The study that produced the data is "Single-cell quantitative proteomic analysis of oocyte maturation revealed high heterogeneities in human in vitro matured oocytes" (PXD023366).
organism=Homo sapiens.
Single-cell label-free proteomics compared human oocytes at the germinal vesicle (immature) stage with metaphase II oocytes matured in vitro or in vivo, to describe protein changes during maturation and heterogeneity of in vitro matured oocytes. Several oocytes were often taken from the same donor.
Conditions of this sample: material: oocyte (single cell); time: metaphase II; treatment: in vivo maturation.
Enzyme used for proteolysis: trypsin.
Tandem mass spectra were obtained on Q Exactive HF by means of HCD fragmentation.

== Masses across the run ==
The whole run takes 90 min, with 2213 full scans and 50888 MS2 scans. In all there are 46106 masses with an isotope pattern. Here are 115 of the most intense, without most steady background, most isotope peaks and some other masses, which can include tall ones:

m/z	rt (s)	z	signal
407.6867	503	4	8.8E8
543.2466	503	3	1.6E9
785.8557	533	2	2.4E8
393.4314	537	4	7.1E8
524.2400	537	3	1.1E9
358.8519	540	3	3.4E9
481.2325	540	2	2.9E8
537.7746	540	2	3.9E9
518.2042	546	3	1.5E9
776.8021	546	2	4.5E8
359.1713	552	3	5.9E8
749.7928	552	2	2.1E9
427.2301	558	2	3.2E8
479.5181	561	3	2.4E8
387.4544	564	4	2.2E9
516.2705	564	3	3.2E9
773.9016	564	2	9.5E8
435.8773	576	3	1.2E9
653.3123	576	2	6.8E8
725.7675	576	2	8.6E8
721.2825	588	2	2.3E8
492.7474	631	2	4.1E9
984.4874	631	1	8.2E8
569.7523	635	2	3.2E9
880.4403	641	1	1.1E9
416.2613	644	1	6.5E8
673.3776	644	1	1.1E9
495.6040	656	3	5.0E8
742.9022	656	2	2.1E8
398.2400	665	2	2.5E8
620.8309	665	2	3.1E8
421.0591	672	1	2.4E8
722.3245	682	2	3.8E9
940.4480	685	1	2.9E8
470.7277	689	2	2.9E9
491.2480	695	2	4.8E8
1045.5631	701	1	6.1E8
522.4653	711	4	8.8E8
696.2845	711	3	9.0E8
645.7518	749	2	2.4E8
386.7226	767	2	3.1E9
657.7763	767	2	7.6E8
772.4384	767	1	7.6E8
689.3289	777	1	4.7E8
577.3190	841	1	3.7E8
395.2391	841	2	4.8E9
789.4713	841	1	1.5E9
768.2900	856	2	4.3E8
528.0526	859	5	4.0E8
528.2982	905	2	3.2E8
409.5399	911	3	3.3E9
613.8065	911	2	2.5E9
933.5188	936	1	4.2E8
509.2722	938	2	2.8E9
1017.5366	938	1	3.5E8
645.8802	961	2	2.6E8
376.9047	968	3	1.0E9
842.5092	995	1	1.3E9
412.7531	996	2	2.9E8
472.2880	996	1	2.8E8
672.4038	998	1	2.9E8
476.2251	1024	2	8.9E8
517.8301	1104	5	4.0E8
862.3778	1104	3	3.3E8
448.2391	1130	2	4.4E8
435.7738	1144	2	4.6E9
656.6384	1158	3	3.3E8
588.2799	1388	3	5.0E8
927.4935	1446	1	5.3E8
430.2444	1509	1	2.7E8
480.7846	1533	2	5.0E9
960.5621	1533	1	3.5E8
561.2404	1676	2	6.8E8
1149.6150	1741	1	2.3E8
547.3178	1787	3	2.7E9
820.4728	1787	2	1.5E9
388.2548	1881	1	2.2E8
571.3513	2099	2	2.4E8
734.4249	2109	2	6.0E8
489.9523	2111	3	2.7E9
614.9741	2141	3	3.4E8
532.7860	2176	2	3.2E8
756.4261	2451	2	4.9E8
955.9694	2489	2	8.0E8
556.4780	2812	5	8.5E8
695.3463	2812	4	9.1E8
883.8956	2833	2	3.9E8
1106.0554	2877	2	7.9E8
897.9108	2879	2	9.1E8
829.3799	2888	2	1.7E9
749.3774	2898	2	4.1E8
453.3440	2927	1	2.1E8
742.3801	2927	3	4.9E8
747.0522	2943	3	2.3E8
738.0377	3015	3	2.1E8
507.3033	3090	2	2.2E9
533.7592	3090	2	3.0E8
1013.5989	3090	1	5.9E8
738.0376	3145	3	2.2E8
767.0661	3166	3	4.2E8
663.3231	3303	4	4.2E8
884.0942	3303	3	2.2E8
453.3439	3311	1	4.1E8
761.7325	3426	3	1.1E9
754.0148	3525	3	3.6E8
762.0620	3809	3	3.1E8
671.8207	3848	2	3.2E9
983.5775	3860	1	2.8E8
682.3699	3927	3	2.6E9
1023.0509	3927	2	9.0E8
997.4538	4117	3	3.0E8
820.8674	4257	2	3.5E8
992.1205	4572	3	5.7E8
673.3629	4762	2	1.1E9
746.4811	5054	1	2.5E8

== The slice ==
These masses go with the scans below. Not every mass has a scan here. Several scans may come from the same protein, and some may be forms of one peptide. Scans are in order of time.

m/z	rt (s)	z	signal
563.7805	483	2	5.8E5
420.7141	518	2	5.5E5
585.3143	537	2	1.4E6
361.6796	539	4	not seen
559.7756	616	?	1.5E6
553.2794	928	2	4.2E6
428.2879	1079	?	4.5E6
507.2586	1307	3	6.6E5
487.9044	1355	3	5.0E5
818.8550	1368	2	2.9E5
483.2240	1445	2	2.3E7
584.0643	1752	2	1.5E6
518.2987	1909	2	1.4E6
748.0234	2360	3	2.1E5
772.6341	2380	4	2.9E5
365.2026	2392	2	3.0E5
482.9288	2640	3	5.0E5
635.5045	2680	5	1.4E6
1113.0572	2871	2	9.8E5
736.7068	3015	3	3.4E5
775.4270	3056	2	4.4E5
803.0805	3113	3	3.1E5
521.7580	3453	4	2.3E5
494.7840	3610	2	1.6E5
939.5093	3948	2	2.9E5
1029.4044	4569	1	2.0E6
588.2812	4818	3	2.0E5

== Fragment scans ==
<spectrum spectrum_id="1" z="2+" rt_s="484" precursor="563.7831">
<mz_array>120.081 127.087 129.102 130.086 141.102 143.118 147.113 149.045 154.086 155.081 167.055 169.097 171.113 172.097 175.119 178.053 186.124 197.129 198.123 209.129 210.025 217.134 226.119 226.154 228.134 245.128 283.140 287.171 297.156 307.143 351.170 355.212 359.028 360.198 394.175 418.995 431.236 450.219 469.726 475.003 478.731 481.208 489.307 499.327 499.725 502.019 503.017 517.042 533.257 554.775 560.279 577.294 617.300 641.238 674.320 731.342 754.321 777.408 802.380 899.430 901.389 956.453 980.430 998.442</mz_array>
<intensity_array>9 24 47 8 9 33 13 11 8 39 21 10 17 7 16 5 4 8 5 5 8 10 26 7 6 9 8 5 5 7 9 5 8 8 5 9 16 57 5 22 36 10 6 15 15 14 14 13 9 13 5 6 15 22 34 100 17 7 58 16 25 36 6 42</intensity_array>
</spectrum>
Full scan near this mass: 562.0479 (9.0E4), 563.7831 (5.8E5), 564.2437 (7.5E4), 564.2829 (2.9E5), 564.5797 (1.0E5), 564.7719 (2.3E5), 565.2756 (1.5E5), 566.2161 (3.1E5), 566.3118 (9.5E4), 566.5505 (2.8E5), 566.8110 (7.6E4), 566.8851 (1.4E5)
Top hit: AVGPAGGGEAGQR
Estimated probability: 99%
Protein: Amyloid-beta A4 precursor protein-binding family A member 1 (APBA1, Q02410)
Assigned peaks: 127.09 (int. GP-CO); 141.10 (int. PA-CO); 143.12 (a2); 155.08 (int. GP); 169.10 (int. PA); 171.11 (b2); 175.12 (y1); 226.12 (int. GPA); 228.13 (b3); 283.14 (int. GPAG); 360.20 (y3); 431.24 (y4); 450.22 (y10^2+); 469.73 (y11-H2O^2+); 478.73 (y11^2+); 554.78 (parent-H2O^2+); 560.28 (y5); 617.30 (y6); 674.32 (y7); 731.34 (y8); 802.38 (y9); 899.43 (y10); 956.45 (y11)

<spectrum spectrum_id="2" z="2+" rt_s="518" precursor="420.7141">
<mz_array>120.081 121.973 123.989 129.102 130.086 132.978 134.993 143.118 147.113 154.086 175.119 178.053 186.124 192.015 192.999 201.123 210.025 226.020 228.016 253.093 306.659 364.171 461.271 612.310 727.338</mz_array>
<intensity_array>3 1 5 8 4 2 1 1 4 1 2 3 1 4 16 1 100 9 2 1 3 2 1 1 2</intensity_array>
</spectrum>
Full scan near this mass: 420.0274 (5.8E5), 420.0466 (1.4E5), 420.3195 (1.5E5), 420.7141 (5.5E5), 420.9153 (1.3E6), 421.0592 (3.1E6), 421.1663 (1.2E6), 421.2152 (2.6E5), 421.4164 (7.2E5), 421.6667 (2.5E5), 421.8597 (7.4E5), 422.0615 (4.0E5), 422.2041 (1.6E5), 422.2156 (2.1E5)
Top hit: LDHDNVK
Estimated probability: 65%
Protein: Ganglioside-induced differentiation-associated protein 1 (GDAP1, Q8TB36), if the peptide is right
Assigned peaks: 129.10 (y1-H2O); 130.09 (y1-NH3); 147.11 (y1); 201.12 (a2); 306.66 (y5^2+); 364.17 (y6^2+); 612.31 (y5); 727.34 (y6)

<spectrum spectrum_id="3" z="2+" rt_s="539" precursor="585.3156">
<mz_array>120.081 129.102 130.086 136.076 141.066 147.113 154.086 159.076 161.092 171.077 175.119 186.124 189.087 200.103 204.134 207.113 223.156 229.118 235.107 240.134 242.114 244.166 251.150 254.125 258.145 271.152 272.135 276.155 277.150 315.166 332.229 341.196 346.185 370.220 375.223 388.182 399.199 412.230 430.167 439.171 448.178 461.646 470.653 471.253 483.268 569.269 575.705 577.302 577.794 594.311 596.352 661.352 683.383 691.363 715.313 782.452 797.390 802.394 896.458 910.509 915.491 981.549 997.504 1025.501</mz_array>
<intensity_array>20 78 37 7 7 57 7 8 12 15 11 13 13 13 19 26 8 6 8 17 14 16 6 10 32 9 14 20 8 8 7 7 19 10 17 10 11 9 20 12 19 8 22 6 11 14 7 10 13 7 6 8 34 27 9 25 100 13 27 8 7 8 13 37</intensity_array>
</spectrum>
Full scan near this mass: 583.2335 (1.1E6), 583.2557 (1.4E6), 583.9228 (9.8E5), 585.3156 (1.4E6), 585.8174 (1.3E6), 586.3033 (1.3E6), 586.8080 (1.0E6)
Top hit: TSAQVSLAAGHK
Estimated probability: 99%
Protein: von Willebrand factor A domain-containing protein 5A (VWA5A, O00534)
Assigned peaks: 129.10 (y1-H2O); 130.09 (y1-NH3); 147.11 (y1); 161.09 (a2); 171.08 (b2-H2O); 189.09 (b2); 200.10 (int. AAG); 242.11 (b3-H2O); 315.17 (int. QVS); 341.20 (y3); 388.18 (b4); 412.23 (y4); 483.27 (y5); 596.35 (y6); 683.38 (y7); 782.45 (y8); 910.51 (y9); 981.55 (y10)

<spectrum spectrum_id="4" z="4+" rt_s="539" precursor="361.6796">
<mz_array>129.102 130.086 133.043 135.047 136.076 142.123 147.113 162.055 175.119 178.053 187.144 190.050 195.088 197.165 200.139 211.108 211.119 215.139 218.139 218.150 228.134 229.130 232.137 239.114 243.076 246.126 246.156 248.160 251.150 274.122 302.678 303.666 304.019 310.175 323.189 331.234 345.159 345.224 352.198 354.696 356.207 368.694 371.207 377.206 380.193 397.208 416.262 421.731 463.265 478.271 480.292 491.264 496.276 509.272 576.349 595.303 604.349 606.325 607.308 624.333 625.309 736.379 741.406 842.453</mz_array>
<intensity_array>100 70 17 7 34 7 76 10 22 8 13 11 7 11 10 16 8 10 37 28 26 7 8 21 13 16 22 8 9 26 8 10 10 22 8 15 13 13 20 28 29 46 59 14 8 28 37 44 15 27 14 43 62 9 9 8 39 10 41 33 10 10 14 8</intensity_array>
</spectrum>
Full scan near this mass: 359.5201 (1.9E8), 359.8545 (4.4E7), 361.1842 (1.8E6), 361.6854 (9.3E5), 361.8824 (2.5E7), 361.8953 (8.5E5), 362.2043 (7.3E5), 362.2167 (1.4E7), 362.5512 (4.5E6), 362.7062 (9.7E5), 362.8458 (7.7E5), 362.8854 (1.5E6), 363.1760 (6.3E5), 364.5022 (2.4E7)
Top hit: no confident match
Seems to contain ions of: KLTHLC[+57.0215]LAK, 3+, precursor 361.88. Ions: 147.11 (y1); 218.15 (y2); 331.23 (y3); 480.29 (b4); 491.26 (y4); 604.35 (y5); 741.41 (y6); 842.45 (y7)

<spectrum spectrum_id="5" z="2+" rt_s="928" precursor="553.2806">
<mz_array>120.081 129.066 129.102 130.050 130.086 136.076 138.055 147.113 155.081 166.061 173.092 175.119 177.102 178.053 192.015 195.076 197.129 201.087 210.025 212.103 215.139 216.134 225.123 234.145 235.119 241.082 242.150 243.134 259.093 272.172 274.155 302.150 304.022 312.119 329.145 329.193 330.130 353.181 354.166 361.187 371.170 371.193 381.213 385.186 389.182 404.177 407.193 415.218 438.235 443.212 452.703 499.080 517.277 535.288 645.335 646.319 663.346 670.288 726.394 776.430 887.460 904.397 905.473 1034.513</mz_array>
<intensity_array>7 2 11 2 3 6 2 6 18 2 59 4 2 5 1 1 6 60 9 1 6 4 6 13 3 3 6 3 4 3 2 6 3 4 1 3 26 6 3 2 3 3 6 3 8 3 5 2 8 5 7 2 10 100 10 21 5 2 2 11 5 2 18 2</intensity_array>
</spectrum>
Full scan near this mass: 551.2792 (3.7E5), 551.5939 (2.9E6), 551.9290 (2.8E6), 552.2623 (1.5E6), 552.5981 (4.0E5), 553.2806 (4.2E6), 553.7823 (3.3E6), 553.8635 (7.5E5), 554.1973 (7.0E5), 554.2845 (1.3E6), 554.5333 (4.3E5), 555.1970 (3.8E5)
Top hit: AEELQPGFSK
Estimated probability: 99%
Protein: Regulator of microtubule dynamics protein 3 (RMDN3, Q96TC7)
Assigned peaks: 120.08 (imm(F)); 129.10 (y1-H2O); 130.09 (y1-NH3); 147.11 (y1); 155.08 (int. PG); 173.09 (a2); 201.09 (b2); 215.14 (int. EL-CO); 216.13 (y2-H2O); 225.12 (int. EL-H2O); 234.15 (y2); 241.08 (int. EE-H2O); 242.15 (int. LQ); 243.13 (int. EL); 259.09 (int. EE); 302.15 (int. PGF); 312.12 (b3-H2O); 330.13 (b3); 353.18 (int. ELQ-H2O); 371.19 (int. ELQ); 381.21 (y3); 389.18 (int. PGFS); 415.22 (a4); 438.24 (y4); 443.21 (b4); 517.28 (y5-H2O); 535.29 (y5); 645.34 (y6-H2O); 646.32 (y6-NH3); 663.35 (y6); 776.43 (y7); 887.46 (y8-H2O); 905.47 (y8); 1034.51 (y9)

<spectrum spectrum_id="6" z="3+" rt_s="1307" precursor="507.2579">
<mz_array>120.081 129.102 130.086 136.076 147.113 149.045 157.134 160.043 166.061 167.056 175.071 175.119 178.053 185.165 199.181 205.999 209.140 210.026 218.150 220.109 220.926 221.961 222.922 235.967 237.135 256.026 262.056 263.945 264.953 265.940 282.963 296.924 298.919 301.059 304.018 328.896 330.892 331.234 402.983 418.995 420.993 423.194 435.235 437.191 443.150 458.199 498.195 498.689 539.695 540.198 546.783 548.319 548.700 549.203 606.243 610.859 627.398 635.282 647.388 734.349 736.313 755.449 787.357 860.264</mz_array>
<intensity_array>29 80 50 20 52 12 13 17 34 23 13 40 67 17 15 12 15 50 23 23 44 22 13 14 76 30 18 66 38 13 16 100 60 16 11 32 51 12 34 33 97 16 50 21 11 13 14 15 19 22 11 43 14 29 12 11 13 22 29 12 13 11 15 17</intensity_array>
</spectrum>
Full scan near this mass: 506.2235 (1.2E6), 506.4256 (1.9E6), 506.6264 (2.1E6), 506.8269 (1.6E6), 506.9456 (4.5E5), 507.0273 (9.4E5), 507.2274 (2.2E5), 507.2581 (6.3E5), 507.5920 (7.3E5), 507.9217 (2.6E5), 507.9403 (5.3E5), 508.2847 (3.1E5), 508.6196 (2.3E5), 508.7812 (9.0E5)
Top hit: DSEKEFHVLPYR
Estimated probability: 90%
Protein: Protein odr-4 homolog (ODR4, Q5SWX8)
Assigned peaks: 120.08 (imm(F)); 136.08 (imm(Y)); 175.07 (a2); 175.12 (y1); 435.24 (y3); 437.19 (b7^2+); 548.32 (y4); 647.39 (y5); 736.31 (b6)

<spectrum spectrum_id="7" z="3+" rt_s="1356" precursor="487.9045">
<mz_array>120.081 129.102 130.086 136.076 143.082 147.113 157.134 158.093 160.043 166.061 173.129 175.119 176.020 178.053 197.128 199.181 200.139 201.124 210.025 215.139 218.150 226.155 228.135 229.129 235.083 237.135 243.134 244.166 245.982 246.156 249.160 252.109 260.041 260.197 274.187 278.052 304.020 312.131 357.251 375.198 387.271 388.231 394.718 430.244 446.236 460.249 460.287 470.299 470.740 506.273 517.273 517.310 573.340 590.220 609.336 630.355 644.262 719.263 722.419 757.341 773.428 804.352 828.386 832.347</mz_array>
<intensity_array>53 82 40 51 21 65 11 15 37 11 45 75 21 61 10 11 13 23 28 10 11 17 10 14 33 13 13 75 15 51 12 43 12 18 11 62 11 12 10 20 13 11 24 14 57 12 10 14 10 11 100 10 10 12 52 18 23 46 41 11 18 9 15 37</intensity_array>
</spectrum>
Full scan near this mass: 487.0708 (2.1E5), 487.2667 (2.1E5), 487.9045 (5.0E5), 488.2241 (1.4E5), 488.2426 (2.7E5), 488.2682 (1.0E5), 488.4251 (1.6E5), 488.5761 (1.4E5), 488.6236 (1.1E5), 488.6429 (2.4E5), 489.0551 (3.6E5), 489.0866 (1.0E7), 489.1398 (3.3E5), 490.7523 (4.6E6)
Top hit: SSHYDELLAAEAR
Estimated probability: 99%
Protein: Staphylococcal nuclease domain-containing protein 1 (SND1, Q7KZF4)
Assigned peaks: 136.08 (imm(Y)); 158.09 (y1-NH3); 175.12 (y1); 229.13 (y2-NH3); 246.16 (y2); 312.13 (b3); 375.20 (y3); 446.24 (y4); 517.27 (y5); 590.22 (b5); 630.36 (y6); 719.26 (b6); 804.35 (a7); 832.35 (b7)

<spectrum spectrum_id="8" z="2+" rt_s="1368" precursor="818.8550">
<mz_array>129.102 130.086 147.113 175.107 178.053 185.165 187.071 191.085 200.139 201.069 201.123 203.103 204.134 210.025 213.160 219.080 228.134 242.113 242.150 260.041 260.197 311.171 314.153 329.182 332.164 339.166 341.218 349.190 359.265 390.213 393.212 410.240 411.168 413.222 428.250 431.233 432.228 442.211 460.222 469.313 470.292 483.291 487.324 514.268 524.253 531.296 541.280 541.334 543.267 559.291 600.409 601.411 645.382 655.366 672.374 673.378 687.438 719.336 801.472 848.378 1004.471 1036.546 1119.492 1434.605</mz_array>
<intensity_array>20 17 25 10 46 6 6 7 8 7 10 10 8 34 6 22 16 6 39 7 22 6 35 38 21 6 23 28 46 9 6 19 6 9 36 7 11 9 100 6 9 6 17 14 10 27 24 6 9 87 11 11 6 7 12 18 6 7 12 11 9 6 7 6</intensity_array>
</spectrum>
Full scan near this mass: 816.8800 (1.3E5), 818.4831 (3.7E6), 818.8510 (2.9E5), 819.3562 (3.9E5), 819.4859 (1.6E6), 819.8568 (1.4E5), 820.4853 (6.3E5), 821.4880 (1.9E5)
Top hit: TTGEEN[+0.9840]GVEAEEWGK
Estimated probability: 90%
Protein: Dynamin-1-like protein (DNM1L, O00429)
Assigned peaks: 129.10 (y1-H2O); 130.09 (y1-NH3); 147.11 (y1); 175.11 (a2); 203.10 (b2); 204.13 (y2); 242.11 (b3-H2O); 390.21 (y3); 719.34 (y6); 848.38 (y7); 1004.47 (y9); 1119.49 (y10); 1434.61 (y13)

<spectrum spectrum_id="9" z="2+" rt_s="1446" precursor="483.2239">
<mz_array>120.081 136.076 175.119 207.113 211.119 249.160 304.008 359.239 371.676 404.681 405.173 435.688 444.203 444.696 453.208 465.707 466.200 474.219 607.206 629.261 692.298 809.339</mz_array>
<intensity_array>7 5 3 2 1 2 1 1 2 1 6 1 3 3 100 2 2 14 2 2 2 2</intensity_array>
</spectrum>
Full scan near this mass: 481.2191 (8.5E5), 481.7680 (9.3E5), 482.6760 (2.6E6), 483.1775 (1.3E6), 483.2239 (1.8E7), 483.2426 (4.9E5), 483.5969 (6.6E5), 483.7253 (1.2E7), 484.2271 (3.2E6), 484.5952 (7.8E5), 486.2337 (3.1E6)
Top hit: no peptide assigned

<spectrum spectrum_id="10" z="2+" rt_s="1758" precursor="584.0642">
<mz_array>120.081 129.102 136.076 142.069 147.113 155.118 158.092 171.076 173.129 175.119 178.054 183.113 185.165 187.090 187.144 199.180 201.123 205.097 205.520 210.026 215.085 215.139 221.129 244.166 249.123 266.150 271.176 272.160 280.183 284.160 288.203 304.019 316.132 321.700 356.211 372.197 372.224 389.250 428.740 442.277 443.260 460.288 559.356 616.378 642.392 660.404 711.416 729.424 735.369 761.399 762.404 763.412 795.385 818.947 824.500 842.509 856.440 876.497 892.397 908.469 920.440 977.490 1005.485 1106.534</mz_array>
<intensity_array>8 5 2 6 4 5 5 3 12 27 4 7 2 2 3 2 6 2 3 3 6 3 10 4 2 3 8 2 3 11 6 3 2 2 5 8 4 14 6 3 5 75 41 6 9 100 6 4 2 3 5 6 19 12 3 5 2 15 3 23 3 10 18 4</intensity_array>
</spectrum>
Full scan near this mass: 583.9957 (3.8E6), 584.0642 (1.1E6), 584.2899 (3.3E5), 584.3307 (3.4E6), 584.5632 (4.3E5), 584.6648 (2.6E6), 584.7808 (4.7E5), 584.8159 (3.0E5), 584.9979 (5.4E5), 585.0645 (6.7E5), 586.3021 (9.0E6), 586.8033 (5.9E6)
Top hit: unassigned

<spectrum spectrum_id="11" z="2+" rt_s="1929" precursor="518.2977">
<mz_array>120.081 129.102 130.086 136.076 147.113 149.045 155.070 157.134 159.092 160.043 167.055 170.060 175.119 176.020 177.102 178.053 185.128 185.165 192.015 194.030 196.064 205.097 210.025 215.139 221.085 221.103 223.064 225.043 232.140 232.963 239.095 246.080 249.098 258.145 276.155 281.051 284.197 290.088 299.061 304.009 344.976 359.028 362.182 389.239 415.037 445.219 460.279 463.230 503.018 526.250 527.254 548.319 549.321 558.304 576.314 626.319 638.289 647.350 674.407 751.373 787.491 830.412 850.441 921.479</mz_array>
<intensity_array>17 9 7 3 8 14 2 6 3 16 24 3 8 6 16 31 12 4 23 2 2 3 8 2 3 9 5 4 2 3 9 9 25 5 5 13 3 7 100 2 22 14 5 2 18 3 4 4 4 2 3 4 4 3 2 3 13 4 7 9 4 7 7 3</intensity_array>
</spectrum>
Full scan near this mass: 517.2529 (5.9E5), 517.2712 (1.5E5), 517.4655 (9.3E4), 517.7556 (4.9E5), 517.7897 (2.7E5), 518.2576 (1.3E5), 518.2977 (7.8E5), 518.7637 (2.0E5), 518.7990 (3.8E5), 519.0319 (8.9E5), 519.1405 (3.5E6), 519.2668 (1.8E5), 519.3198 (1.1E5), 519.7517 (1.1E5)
Top hit: [-17.0265]-QHITLALEK
Estimated probability: 99%
Protein: MICOS complex subunit MIC60 (IMMT, Q16891)
Assigned peaks: 129.10 (y1-H2O); 130.09 (y1-NH3); 147.11 (y1); 221.10 (a2); 249.10 (b2); 258.15 (y2-H2O); 276.16 (y2); 362.18 (b3); 389.24 (y3); 445.22 (b4-H2O); 460.28 (y4); 463.23 (b4); 548.32 (a5); 558.30 (b5-H2O); 576.31 (b5); 647.35 (b6); 674.41 (y6); 787.49 (y7)

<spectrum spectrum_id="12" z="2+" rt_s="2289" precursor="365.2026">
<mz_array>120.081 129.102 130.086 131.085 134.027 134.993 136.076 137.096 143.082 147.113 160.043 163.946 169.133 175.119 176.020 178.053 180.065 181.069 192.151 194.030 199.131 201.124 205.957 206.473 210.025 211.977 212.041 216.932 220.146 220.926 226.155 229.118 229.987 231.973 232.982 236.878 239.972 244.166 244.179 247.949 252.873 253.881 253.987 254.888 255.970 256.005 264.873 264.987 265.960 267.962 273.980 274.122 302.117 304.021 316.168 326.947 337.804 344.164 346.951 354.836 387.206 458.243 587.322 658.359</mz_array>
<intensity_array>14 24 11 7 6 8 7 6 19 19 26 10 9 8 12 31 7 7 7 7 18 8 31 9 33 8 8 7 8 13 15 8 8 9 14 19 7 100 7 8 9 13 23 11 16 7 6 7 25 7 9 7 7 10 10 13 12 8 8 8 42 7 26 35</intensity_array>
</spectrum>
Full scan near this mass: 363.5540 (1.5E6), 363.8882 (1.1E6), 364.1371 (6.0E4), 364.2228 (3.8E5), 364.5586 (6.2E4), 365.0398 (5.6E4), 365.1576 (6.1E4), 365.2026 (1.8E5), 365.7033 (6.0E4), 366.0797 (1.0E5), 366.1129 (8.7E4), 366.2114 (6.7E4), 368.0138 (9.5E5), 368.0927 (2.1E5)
Top hit: unassigned

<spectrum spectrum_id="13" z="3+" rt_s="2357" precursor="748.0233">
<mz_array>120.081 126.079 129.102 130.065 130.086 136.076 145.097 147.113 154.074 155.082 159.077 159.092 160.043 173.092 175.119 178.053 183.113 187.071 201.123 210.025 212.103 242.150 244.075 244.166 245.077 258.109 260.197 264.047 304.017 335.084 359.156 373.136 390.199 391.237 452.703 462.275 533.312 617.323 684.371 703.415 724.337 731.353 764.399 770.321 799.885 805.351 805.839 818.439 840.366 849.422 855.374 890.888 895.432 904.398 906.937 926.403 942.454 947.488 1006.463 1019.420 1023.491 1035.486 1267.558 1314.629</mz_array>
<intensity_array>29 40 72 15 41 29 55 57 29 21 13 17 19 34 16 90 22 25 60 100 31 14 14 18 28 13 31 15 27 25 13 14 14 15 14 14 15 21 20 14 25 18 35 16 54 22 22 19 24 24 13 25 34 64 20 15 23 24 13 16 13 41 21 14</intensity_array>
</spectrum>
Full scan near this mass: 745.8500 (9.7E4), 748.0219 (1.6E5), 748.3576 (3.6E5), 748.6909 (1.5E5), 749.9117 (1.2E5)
Top hit: ATGEADVHFETHEDAVAAMLK
Estimated probability: 99%
Protein: G-rich sequence factor 1 (GRSF1, Q12849)
Assigned peaks: 120.08 (imm(F)); 129.10 (y1-H2O); 130.09 (y1-NH3); 145.10 (a2); 147.11 (y1); 155.08 (b2-H2O); 173.09 (b2); 212.10 (b3-H2O); 242.15 (int. AVA); 258.11 (int. GEA); 260.20 (y2); 359.16 (b4); 373.14 (int. GEAD); 391.24 (y3); 462.28 (y4); 533.31 (y5); 703.42 (y7); 724.34 (y20^3+); 731.35 (y13^2+); 770.32 (b14^2+); 799.89 (y14^2+); 805.84 (b15^2+); 818.44 (y8); 849.42 (y15^2+); 855.37 (b16^2+); 890.89 (b17^2+); 906.94 (y16^2+); 926.40 (b18^2+); 942.45 (y17^2+); 947.49 (y9); 1035.49 (y19^2+); 1314.63 (y12)
Probable co-eluting peptide: EVDEQMFNIQDK, 2+, precursor 748.34. Ions: 390.20 (y3); 617.32 (y5); 764.40 (y6); 895.43 (y7); 1023.49 (y8); 1267.56 (y10)

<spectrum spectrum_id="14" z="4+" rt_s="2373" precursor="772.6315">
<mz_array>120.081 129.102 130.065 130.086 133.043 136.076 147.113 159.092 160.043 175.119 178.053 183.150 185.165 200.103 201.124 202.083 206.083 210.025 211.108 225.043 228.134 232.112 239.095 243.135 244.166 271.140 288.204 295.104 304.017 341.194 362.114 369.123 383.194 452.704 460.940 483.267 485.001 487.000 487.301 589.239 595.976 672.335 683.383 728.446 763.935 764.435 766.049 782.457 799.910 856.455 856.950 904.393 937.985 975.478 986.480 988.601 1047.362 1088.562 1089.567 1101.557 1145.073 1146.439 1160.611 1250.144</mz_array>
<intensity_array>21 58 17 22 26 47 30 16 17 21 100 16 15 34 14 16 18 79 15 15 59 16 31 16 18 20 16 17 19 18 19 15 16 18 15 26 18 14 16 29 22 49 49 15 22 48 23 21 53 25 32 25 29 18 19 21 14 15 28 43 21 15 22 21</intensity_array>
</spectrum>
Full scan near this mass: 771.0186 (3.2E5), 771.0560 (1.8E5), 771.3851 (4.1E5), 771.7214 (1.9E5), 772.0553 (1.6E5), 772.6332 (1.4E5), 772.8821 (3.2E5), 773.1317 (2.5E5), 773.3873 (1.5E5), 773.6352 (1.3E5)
Compared with scan 3, this peptide measures about 1917.88 Da heavier. Recurring here: scan 3's y1, y3, y5, y7 and y8.
Top hit: VQSNC[+57.0215]PLSPTEYLGEDKTSAQVSLAAGHK
Estimated probability: 90%
Protein: von Willebrand factor A domain-containing protein 5A (VWA5A, O00534)
Assigned peaks: 129.10 (y1-H2O); 130.09 (y1-NH3); 133.04 (imm(C(cam))); 136.08 (imm(Y)); 147.11 (y1); 200.10 (int. AAG); 211.11 (b2-NH3); 228.13 (b2); 341.19 (y3); 362.11 (int. SNC[+57.0215]); 483.27 (y5); 589.24 (b5); 683.38 (y7); 764.44 (y8-H2O); 782.46 (y8); 799.91 (y16^2+); 856.46 (y17^2+); 856.95 (y17^2+ M+1); 937.99 (y18^2+); 1101.56 (y21^2+); 1145.07 (y22^2+); 1250.14 (y24^2+)

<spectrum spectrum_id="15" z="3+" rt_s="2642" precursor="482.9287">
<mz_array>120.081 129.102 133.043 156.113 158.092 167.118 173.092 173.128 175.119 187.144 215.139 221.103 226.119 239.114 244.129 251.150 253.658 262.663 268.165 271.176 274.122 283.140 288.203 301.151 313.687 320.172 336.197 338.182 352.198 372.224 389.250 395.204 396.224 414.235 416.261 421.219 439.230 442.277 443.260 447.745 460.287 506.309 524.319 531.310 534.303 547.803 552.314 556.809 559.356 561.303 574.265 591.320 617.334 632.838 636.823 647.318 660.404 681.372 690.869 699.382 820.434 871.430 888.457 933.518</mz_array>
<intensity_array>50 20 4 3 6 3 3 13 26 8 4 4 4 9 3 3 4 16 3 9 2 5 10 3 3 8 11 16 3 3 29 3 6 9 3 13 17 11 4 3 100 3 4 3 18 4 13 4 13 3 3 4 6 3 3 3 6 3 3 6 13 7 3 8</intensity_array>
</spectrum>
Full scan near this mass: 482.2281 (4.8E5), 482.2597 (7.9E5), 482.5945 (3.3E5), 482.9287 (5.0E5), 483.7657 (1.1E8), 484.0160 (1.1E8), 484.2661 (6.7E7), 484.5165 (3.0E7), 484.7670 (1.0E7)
Top hit: LTHKEFRSC[+57.0215]LR
Estimated probability: 90%
Protein: Spectrin alpha chain, erythrocytic 1 (SPTA1, P02549)
Assigned peaks: 120.08 (imm(F)); 133.04 (imm(C(cam))); 158.09 (y1-NH3); 175.12 (y1); 187.14 (a2); 215.14 (b2); 271.18 (y2-NH3); 288.20 (y2); 352.20 (b3); 395.20 (int. HKE); 591.32 (b5-H2O); 636.82 (b10^2+)

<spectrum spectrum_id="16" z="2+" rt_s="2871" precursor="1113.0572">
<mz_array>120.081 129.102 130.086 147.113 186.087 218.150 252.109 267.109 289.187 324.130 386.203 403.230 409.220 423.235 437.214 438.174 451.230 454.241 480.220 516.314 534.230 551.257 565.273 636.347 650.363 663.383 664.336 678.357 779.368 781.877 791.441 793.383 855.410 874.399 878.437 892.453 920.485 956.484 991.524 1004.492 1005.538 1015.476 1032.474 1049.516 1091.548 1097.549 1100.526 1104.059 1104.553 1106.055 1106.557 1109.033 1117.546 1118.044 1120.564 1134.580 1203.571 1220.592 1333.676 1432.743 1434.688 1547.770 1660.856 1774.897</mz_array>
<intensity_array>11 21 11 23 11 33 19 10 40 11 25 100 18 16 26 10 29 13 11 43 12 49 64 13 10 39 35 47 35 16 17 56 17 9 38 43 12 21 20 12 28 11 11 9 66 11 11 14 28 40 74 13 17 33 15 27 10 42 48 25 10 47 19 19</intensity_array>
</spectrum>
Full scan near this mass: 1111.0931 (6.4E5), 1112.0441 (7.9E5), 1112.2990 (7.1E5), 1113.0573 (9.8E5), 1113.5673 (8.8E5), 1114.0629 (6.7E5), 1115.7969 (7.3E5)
Top hit: LGEHNIEVLEGNEQFINAAK
Estimated probability: 90%
Protein: Serine protease 1 (PRSS1, P07477) (or a close relative)
Assigned peaks: 120.08 (imm(F)); 129.10 (y1-H2O); 130.09 (y1-NH3); 147.11 (y1); 186.09 (int. NA); 218.15 (y2); 252.11 (int. HN); 267.11 (int. EH); 289.19 (y3); 324.13 (int. GEH); 386.20 (y4-NH3); 403.23 (y4); 409.22 (a4); 437.21 (b4); 438.17 (int. GEHN); 516.31 (y5); 534.23 (b5-NH3); 551.26 (b5); 636.35 (a6); 663.38 (y6); 664.34 (b6); 781.88 (b14^2+); 791.44 (y7); 793.38 (b7); 855.41 (b15^2+); 892.45 (b8); 920.49 (y8); 1004.49 (b18^2+); 1005.54 (b9); 1091.55 (y10); 1104.06 (parent-H2O^2+); 1104.55 (parent-NH3^2+); 1117.55 (b10-NH3); 1134.58 (b10); 1203.57 (y11-NH3); 1220.59 (y11); 1333.68 (y12); 1432.74 (y13); 1434.69 (b13)

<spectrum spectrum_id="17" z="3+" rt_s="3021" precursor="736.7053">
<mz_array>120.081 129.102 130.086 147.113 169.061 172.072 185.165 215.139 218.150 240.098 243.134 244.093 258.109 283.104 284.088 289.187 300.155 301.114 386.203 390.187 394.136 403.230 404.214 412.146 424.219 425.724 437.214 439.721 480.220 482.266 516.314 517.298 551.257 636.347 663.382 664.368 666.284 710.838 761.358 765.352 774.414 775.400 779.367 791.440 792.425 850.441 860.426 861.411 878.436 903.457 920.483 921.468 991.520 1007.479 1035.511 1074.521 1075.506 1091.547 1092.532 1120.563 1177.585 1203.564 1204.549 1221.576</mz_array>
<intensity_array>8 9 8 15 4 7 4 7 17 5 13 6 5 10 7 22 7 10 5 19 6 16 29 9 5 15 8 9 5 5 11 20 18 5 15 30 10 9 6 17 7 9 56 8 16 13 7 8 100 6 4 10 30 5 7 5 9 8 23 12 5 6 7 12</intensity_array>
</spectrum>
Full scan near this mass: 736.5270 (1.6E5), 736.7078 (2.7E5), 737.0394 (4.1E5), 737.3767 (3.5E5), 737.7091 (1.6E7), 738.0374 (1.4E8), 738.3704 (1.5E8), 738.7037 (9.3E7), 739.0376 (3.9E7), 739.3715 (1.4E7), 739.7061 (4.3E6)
Top hit: no reliable match

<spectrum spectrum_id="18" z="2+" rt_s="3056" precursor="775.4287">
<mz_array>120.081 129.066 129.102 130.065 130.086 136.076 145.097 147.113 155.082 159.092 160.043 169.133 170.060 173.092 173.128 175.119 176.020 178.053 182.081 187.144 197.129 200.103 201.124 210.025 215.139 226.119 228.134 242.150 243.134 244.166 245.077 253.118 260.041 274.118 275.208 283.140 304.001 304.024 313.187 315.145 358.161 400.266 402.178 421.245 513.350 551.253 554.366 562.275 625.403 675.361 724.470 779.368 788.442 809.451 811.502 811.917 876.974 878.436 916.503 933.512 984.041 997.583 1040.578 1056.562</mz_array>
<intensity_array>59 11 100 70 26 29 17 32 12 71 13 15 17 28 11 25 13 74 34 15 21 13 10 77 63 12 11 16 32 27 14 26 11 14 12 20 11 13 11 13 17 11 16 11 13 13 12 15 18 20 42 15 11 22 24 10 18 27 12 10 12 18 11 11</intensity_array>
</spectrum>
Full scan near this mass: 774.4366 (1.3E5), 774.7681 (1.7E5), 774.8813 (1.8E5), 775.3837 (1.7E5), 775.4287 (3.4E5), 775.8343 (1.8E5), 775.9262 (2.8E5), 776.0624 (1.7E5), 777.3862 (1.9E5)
Top hit: KIAQLAVSWQATAY
Estimated probability: 85%
Protein: ATPase family AAA domain-containing protein 3C (ATAD3C, Q5T2N8)
Assigned peaks: 136.08 (imm(Y)); 159.09 (imm(W)); 182.08 (y1); 253.12 (y2); 554.37 (b5); 625.40 (b6); 724.47 (b7); 811.50 (b8); 997.58 (b9)

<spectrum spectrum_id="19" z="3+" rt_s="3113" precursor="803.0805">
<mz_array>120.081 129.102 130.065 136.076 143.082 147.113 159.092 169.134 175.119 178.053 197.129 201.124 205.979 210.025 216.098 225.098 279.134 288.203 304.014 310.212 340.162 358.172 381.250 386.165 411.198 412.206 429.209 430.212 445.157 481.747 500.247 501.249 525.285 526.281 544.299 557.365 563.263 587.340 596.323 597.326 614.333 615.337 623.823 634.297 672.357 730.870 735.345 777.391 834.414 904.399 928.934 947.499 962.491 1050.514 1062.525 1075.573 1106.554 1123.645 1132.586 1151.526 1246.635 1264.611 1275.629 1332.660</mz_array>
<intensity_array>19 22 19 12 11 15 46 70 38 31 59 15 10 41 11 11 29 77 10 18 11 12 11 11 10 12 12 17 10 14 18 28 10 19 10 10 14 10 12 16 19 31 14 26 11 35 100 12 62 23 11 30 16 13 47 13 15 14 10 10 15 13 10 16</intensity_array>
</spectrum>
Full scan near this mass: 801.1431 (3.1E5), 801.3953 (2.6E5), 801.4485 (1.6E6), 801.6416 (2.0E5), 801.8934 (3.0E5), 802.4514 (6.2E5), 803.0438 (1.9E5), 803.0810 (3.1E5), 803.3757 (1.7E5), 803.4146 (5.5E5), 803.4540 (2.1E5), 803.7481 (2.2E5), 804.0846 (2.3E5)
Top hit: PVIAAVHGGC[+57.0215]IGGGVDLVTAC[+57.0215]DIR
Estimated probability: 99%
Protein: Delta(3,5)-Delta(2,4)-dienoyl-CoA isomerase, mitochondrial (ECH1, Q13011)
Assigned peaks: 143.08 (int. AA); 169.13 (a2); 175.12 (y1); 197.13 (b2); 201.12 (int. VT); 288.20 (y2); 310.21 (b3); 381.25 (b4); 481.75 (b10^2+); 563.26 (y4); 623.82 (b14^2+); 634.30 (y5); 730.87 (b16^2+); 735.35 (y6); 834.41 (y7); 928.93 (y18^2+); 947.50 (y8); 962.49 (b10); 1062.53 (y9); 1075.57 (b11); 1132.59 (b12); 1246.64 (b14); 1275.63 (y12); 1332.66 (y13)

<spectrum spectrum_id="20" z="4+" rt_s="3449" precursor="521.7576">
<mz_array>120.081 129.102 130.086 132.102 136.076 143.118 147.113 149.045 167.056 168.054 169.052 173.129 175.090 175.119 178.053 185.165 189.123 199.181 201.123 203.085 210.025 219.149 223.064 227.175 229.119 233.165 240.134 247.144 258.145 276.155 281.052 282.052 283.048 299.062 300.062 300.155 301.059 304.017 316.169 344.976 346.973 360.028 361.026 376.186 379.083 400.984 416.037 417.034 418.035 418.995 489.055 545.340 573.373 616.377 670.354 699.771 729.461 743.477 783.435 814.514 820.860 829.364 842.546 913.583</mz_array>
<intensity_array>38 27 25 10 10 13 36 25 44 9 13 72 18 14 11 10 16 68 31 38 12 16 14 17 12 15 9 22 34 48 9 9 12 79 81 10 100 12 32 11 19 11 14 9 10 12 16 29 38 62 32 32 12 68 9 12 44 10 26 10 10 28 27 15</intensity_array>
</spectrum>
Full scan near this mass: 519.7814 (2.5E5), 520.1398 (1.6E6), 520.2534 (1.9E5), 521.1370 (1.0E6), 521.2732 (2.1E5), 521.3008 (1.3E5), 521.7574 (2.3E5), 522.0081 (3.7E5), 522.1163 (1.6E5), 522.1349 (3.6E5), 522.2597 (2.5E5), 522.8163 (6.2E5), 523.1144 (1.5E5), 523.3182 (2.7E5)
Top hit: LISLTDENALSGNEELTVK plus a calcium ion in place of two protons (+37.947 Da), site not determined
Estimated probability: 40%
Protein: Endoplasmin (HSP90B1, P14625), if the peptide is right
Assigned peaks: 129.10 (y1-H2O); 130.09 (y1-NH3); 147.11 (y1); 199.18 (a2); 227.18 (b2); 820.86 (y15-NH3^2+); 829.36 (y15^2+)

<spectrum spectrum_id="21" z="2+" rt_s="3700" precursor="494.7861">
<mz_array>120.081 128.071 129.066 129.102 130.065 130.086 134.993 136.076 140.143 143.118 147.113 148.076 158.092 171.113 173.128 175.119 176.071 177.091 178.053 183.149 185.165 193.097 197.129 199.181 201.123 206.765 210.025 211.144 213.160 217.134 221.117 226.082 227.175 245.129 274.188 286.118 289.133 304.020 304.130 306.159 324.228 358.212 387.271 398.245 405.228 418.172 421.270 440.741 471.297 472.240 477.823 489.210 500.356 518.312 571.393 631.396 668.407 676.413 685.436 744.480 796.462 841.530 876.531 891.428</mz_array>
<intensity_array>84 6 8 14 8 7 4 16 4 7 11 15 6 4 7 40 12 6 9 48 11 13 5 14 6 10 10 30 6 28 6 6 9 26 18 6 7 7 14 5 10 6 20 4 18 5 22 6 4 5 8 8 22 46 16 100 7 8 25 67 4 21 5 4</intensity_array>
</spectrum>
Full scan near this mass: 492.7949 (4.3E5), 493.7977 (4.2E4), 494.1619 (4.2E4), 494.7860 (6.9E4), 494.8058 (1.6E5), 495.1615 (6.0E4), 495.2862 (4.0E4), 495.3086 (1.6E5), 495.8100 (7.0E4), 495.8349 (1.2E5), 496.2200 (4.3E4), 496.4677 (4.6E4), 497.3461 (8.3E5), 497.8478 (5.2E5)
Top hit: LSGC[+57.0215]AIIVR
Estimated probability: 90%
Protein: Staphylococcal nuclease domain-containing protein 1 (SND1, Q7KZF4)
Assigned peaks: 158.09 (y1-NH3); 173.13 (a2); 175.12 (y1); 201.12 (b2); 274.19 (y2); 387.27 (y3); 418.17 (b4); 489.21 (b5); 500.36 (y4); 571.39 (y5)

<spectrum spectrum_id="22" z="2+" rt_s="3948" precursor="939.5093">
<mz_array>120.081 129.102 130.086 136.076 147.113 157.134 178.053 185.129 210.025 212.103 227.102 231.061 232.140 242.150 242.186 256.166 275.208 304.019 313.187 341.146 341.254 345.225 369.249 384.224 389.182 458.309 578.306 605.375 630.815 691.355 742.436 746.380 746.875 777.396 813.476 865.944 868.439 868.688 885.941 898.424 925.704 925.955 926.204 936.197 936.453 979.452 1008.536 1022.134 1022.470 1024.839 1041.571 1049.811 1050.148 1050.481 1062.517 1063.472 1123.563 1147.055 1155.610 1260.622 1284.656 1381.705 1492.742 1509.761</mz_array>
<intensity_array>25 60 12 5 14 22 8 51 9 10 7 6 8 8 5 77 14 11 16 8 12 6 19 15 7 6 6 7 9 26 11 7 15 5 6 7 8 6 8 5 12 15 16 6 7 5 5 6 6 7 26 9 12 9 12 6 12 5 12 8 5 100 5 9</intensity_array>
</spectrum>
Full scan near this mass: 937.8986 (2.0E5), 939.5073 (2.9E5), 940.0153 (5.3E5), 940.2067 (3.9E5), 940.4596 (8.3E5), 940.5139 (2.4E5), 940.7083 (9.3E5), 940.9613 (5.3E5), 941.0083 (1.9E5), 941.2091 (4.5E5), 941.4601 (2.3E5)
Top hit: AIALQPENPMAHFLLGR
Estimated probability: 99%
Protein: Regulator of microtubule dynamics protein 3 (RMDN3, Q96TC7)
Assigned peaks: 120.08 (imm(F)); 157.13 (a2); 185.13 (b2); 212.10 (int. NP); 227.10 (int. PE); 232.14 (y2); 242.15 (int. LQ); 256.17 (b3); 313.19 (int. ALQ); 341.15 (int. PEN); 341.25 (a4); 345.23 (y3); 369.25 (b4); 458.31 (y4); 578.31 (y10^2+); 605.38 (y5); 691.36 (y12^2+); 742.44 (y6); 746.38 (y13-H2O^2+); 746.88 (y13-NH3^2+); 813.48 (y7); 1041.57 (y9); 1155.61 (y10); 1284.66 (y11); 1381.71 (y12); 1492.74 (y13-NH3); 1509.76 (y13)

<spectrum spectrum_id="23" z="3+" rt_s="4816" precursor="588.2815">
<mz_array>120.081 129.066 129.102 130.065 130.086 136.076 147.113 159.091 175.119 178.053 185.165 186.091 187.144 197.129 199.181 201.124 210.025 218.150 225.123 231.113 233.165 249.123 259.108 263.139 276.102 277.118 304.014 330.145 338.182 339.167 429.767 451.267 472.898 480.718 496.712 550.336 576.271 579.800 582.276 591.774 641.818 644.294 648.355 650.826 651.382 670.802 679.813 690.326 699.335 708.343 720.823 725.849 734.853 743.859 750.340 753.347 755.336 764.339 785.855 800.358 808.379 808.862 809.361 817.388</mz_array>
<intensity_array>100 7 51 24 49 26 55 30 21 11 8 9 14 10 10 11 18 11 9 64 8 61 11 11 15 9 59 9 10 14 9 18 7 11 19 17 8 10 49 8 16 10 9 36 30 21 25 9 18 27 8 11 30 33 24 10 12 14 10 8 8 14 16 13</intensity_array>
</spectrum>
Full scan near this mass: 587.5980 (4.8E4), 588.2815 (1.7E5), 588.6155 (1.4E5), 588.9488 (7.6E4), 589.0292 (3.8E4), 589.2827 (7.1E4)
Top hit: EFADSLGIPFLETSAK plus a potassium ion in place of a proton (+37.956 Da), site not determined
Estimated probability: 40%
Protein: Ras-related protein Rab-1A (RAB1A, P62820) (or a close relative), if the peptide is right
Assigned peaks: 120.08 (imm(F)); 129.10 (y1-H2O); 130.09 (y1-NH3); 147.11 (y1); 201.12 (y2-NH3); 218.15 (y2); 249.12 (a2); 259.11 (b2-H2O); 277.12 (b2); 330.15 (b3-H2O); 582.28 (parent-H2O^3+); 648.36 (y6); 699.34 (y13-H2O^2+); 708.34 (y13^2+); 734.85 (y14-H2O^2+); 743.86 (y14^2+); 817.39 (y15^2+)

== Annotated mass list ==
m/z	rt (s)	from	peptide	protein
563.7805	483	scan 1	AVGPAGGGEAGQR	APBA1
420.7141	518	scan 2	LDHDNVK (uncertain)	GDAP1, if the peptide is right
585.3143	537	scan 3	TSAQVSLAAGHK	VWA5A
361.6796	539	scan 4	not assigned	-
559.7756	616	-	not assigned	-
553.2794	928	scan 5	AEELQPGFSK	RMDN3
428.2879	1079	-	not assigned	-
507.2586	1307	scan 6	DSEKEFHVLPYR	ODR4
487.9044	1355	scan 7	SSHYDELLAAEAR	SND1
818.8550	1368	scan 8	TTGEEN[+0.9840]GVEAEEWGK	DNM1L
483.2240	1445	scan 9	not assigned	-
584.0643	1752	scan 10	not assigned	-
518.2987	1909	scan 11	[-17.0265]-QHITLALEK	IMMT
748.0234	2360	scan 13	ATGEADVHFETHEDAVAAMLK	GRSF1
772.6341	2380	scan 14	VQSNC[+57.0215]PLSPTEYLGEDKTSAQVSLAAGHK	VWA5A
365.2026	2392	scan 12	not assigned	-
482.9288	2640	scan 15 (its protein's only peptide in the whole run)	LTHKEFRSC[+57.0215]LR	SPTA1 (rests on one peptide)
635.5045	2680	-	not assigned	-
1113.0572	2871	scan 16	LGEHNIEVLEGNEQFINAAK	PRSS1 (or a close relative)
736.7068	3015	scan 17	not assigned	-
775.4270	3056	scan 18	KIAQLAVSWQATAY	ATAD3C
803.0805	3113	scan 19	PVIAAVHGGC[+57.0215]IGGGVDLVTAC[+57.0215]DIR	ECH1
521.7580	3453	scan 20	LISLTDENALSGNEELTVK and a calcium ion in place of two protons (+37.947 Da), position not fixed by the fragments (only a guess)	HSP90B1, if the peptide is right
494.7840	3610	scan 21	LSGC[+57.0215]AIIVR	SND1
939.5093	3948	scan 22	AIALQPENPMAHFLLGR	RMDN3
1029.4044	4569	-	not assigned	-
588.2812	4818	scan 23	EFADSLGIPFLETSAK plus a potassium ion in place of a proton (+37.956 Da), site not determined (only a guess)	RAB1A (or a close relative), if the peptide is right

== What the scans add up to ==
- Scans 3 and 14: 2 peptides of von Willebrand factor A domain-containing protein 5A (VWA5A, O00534). These scans cover residues 195-223 of its 786 residues.
- Scans 5 and 22: 2 peptides of Regulator of microtubule dynamics protein 3 (RMDN3, Q96TC7). These scans cover residues 355-371 and 409-418 of its 470 residues.
- Scans 7 and 21: 2 peptides of Staphylococcal nuclease domain-containing protein 1 (SND1, Q7KZF4). These scans cover residues 28-36 and 473-485 of its 910 residues.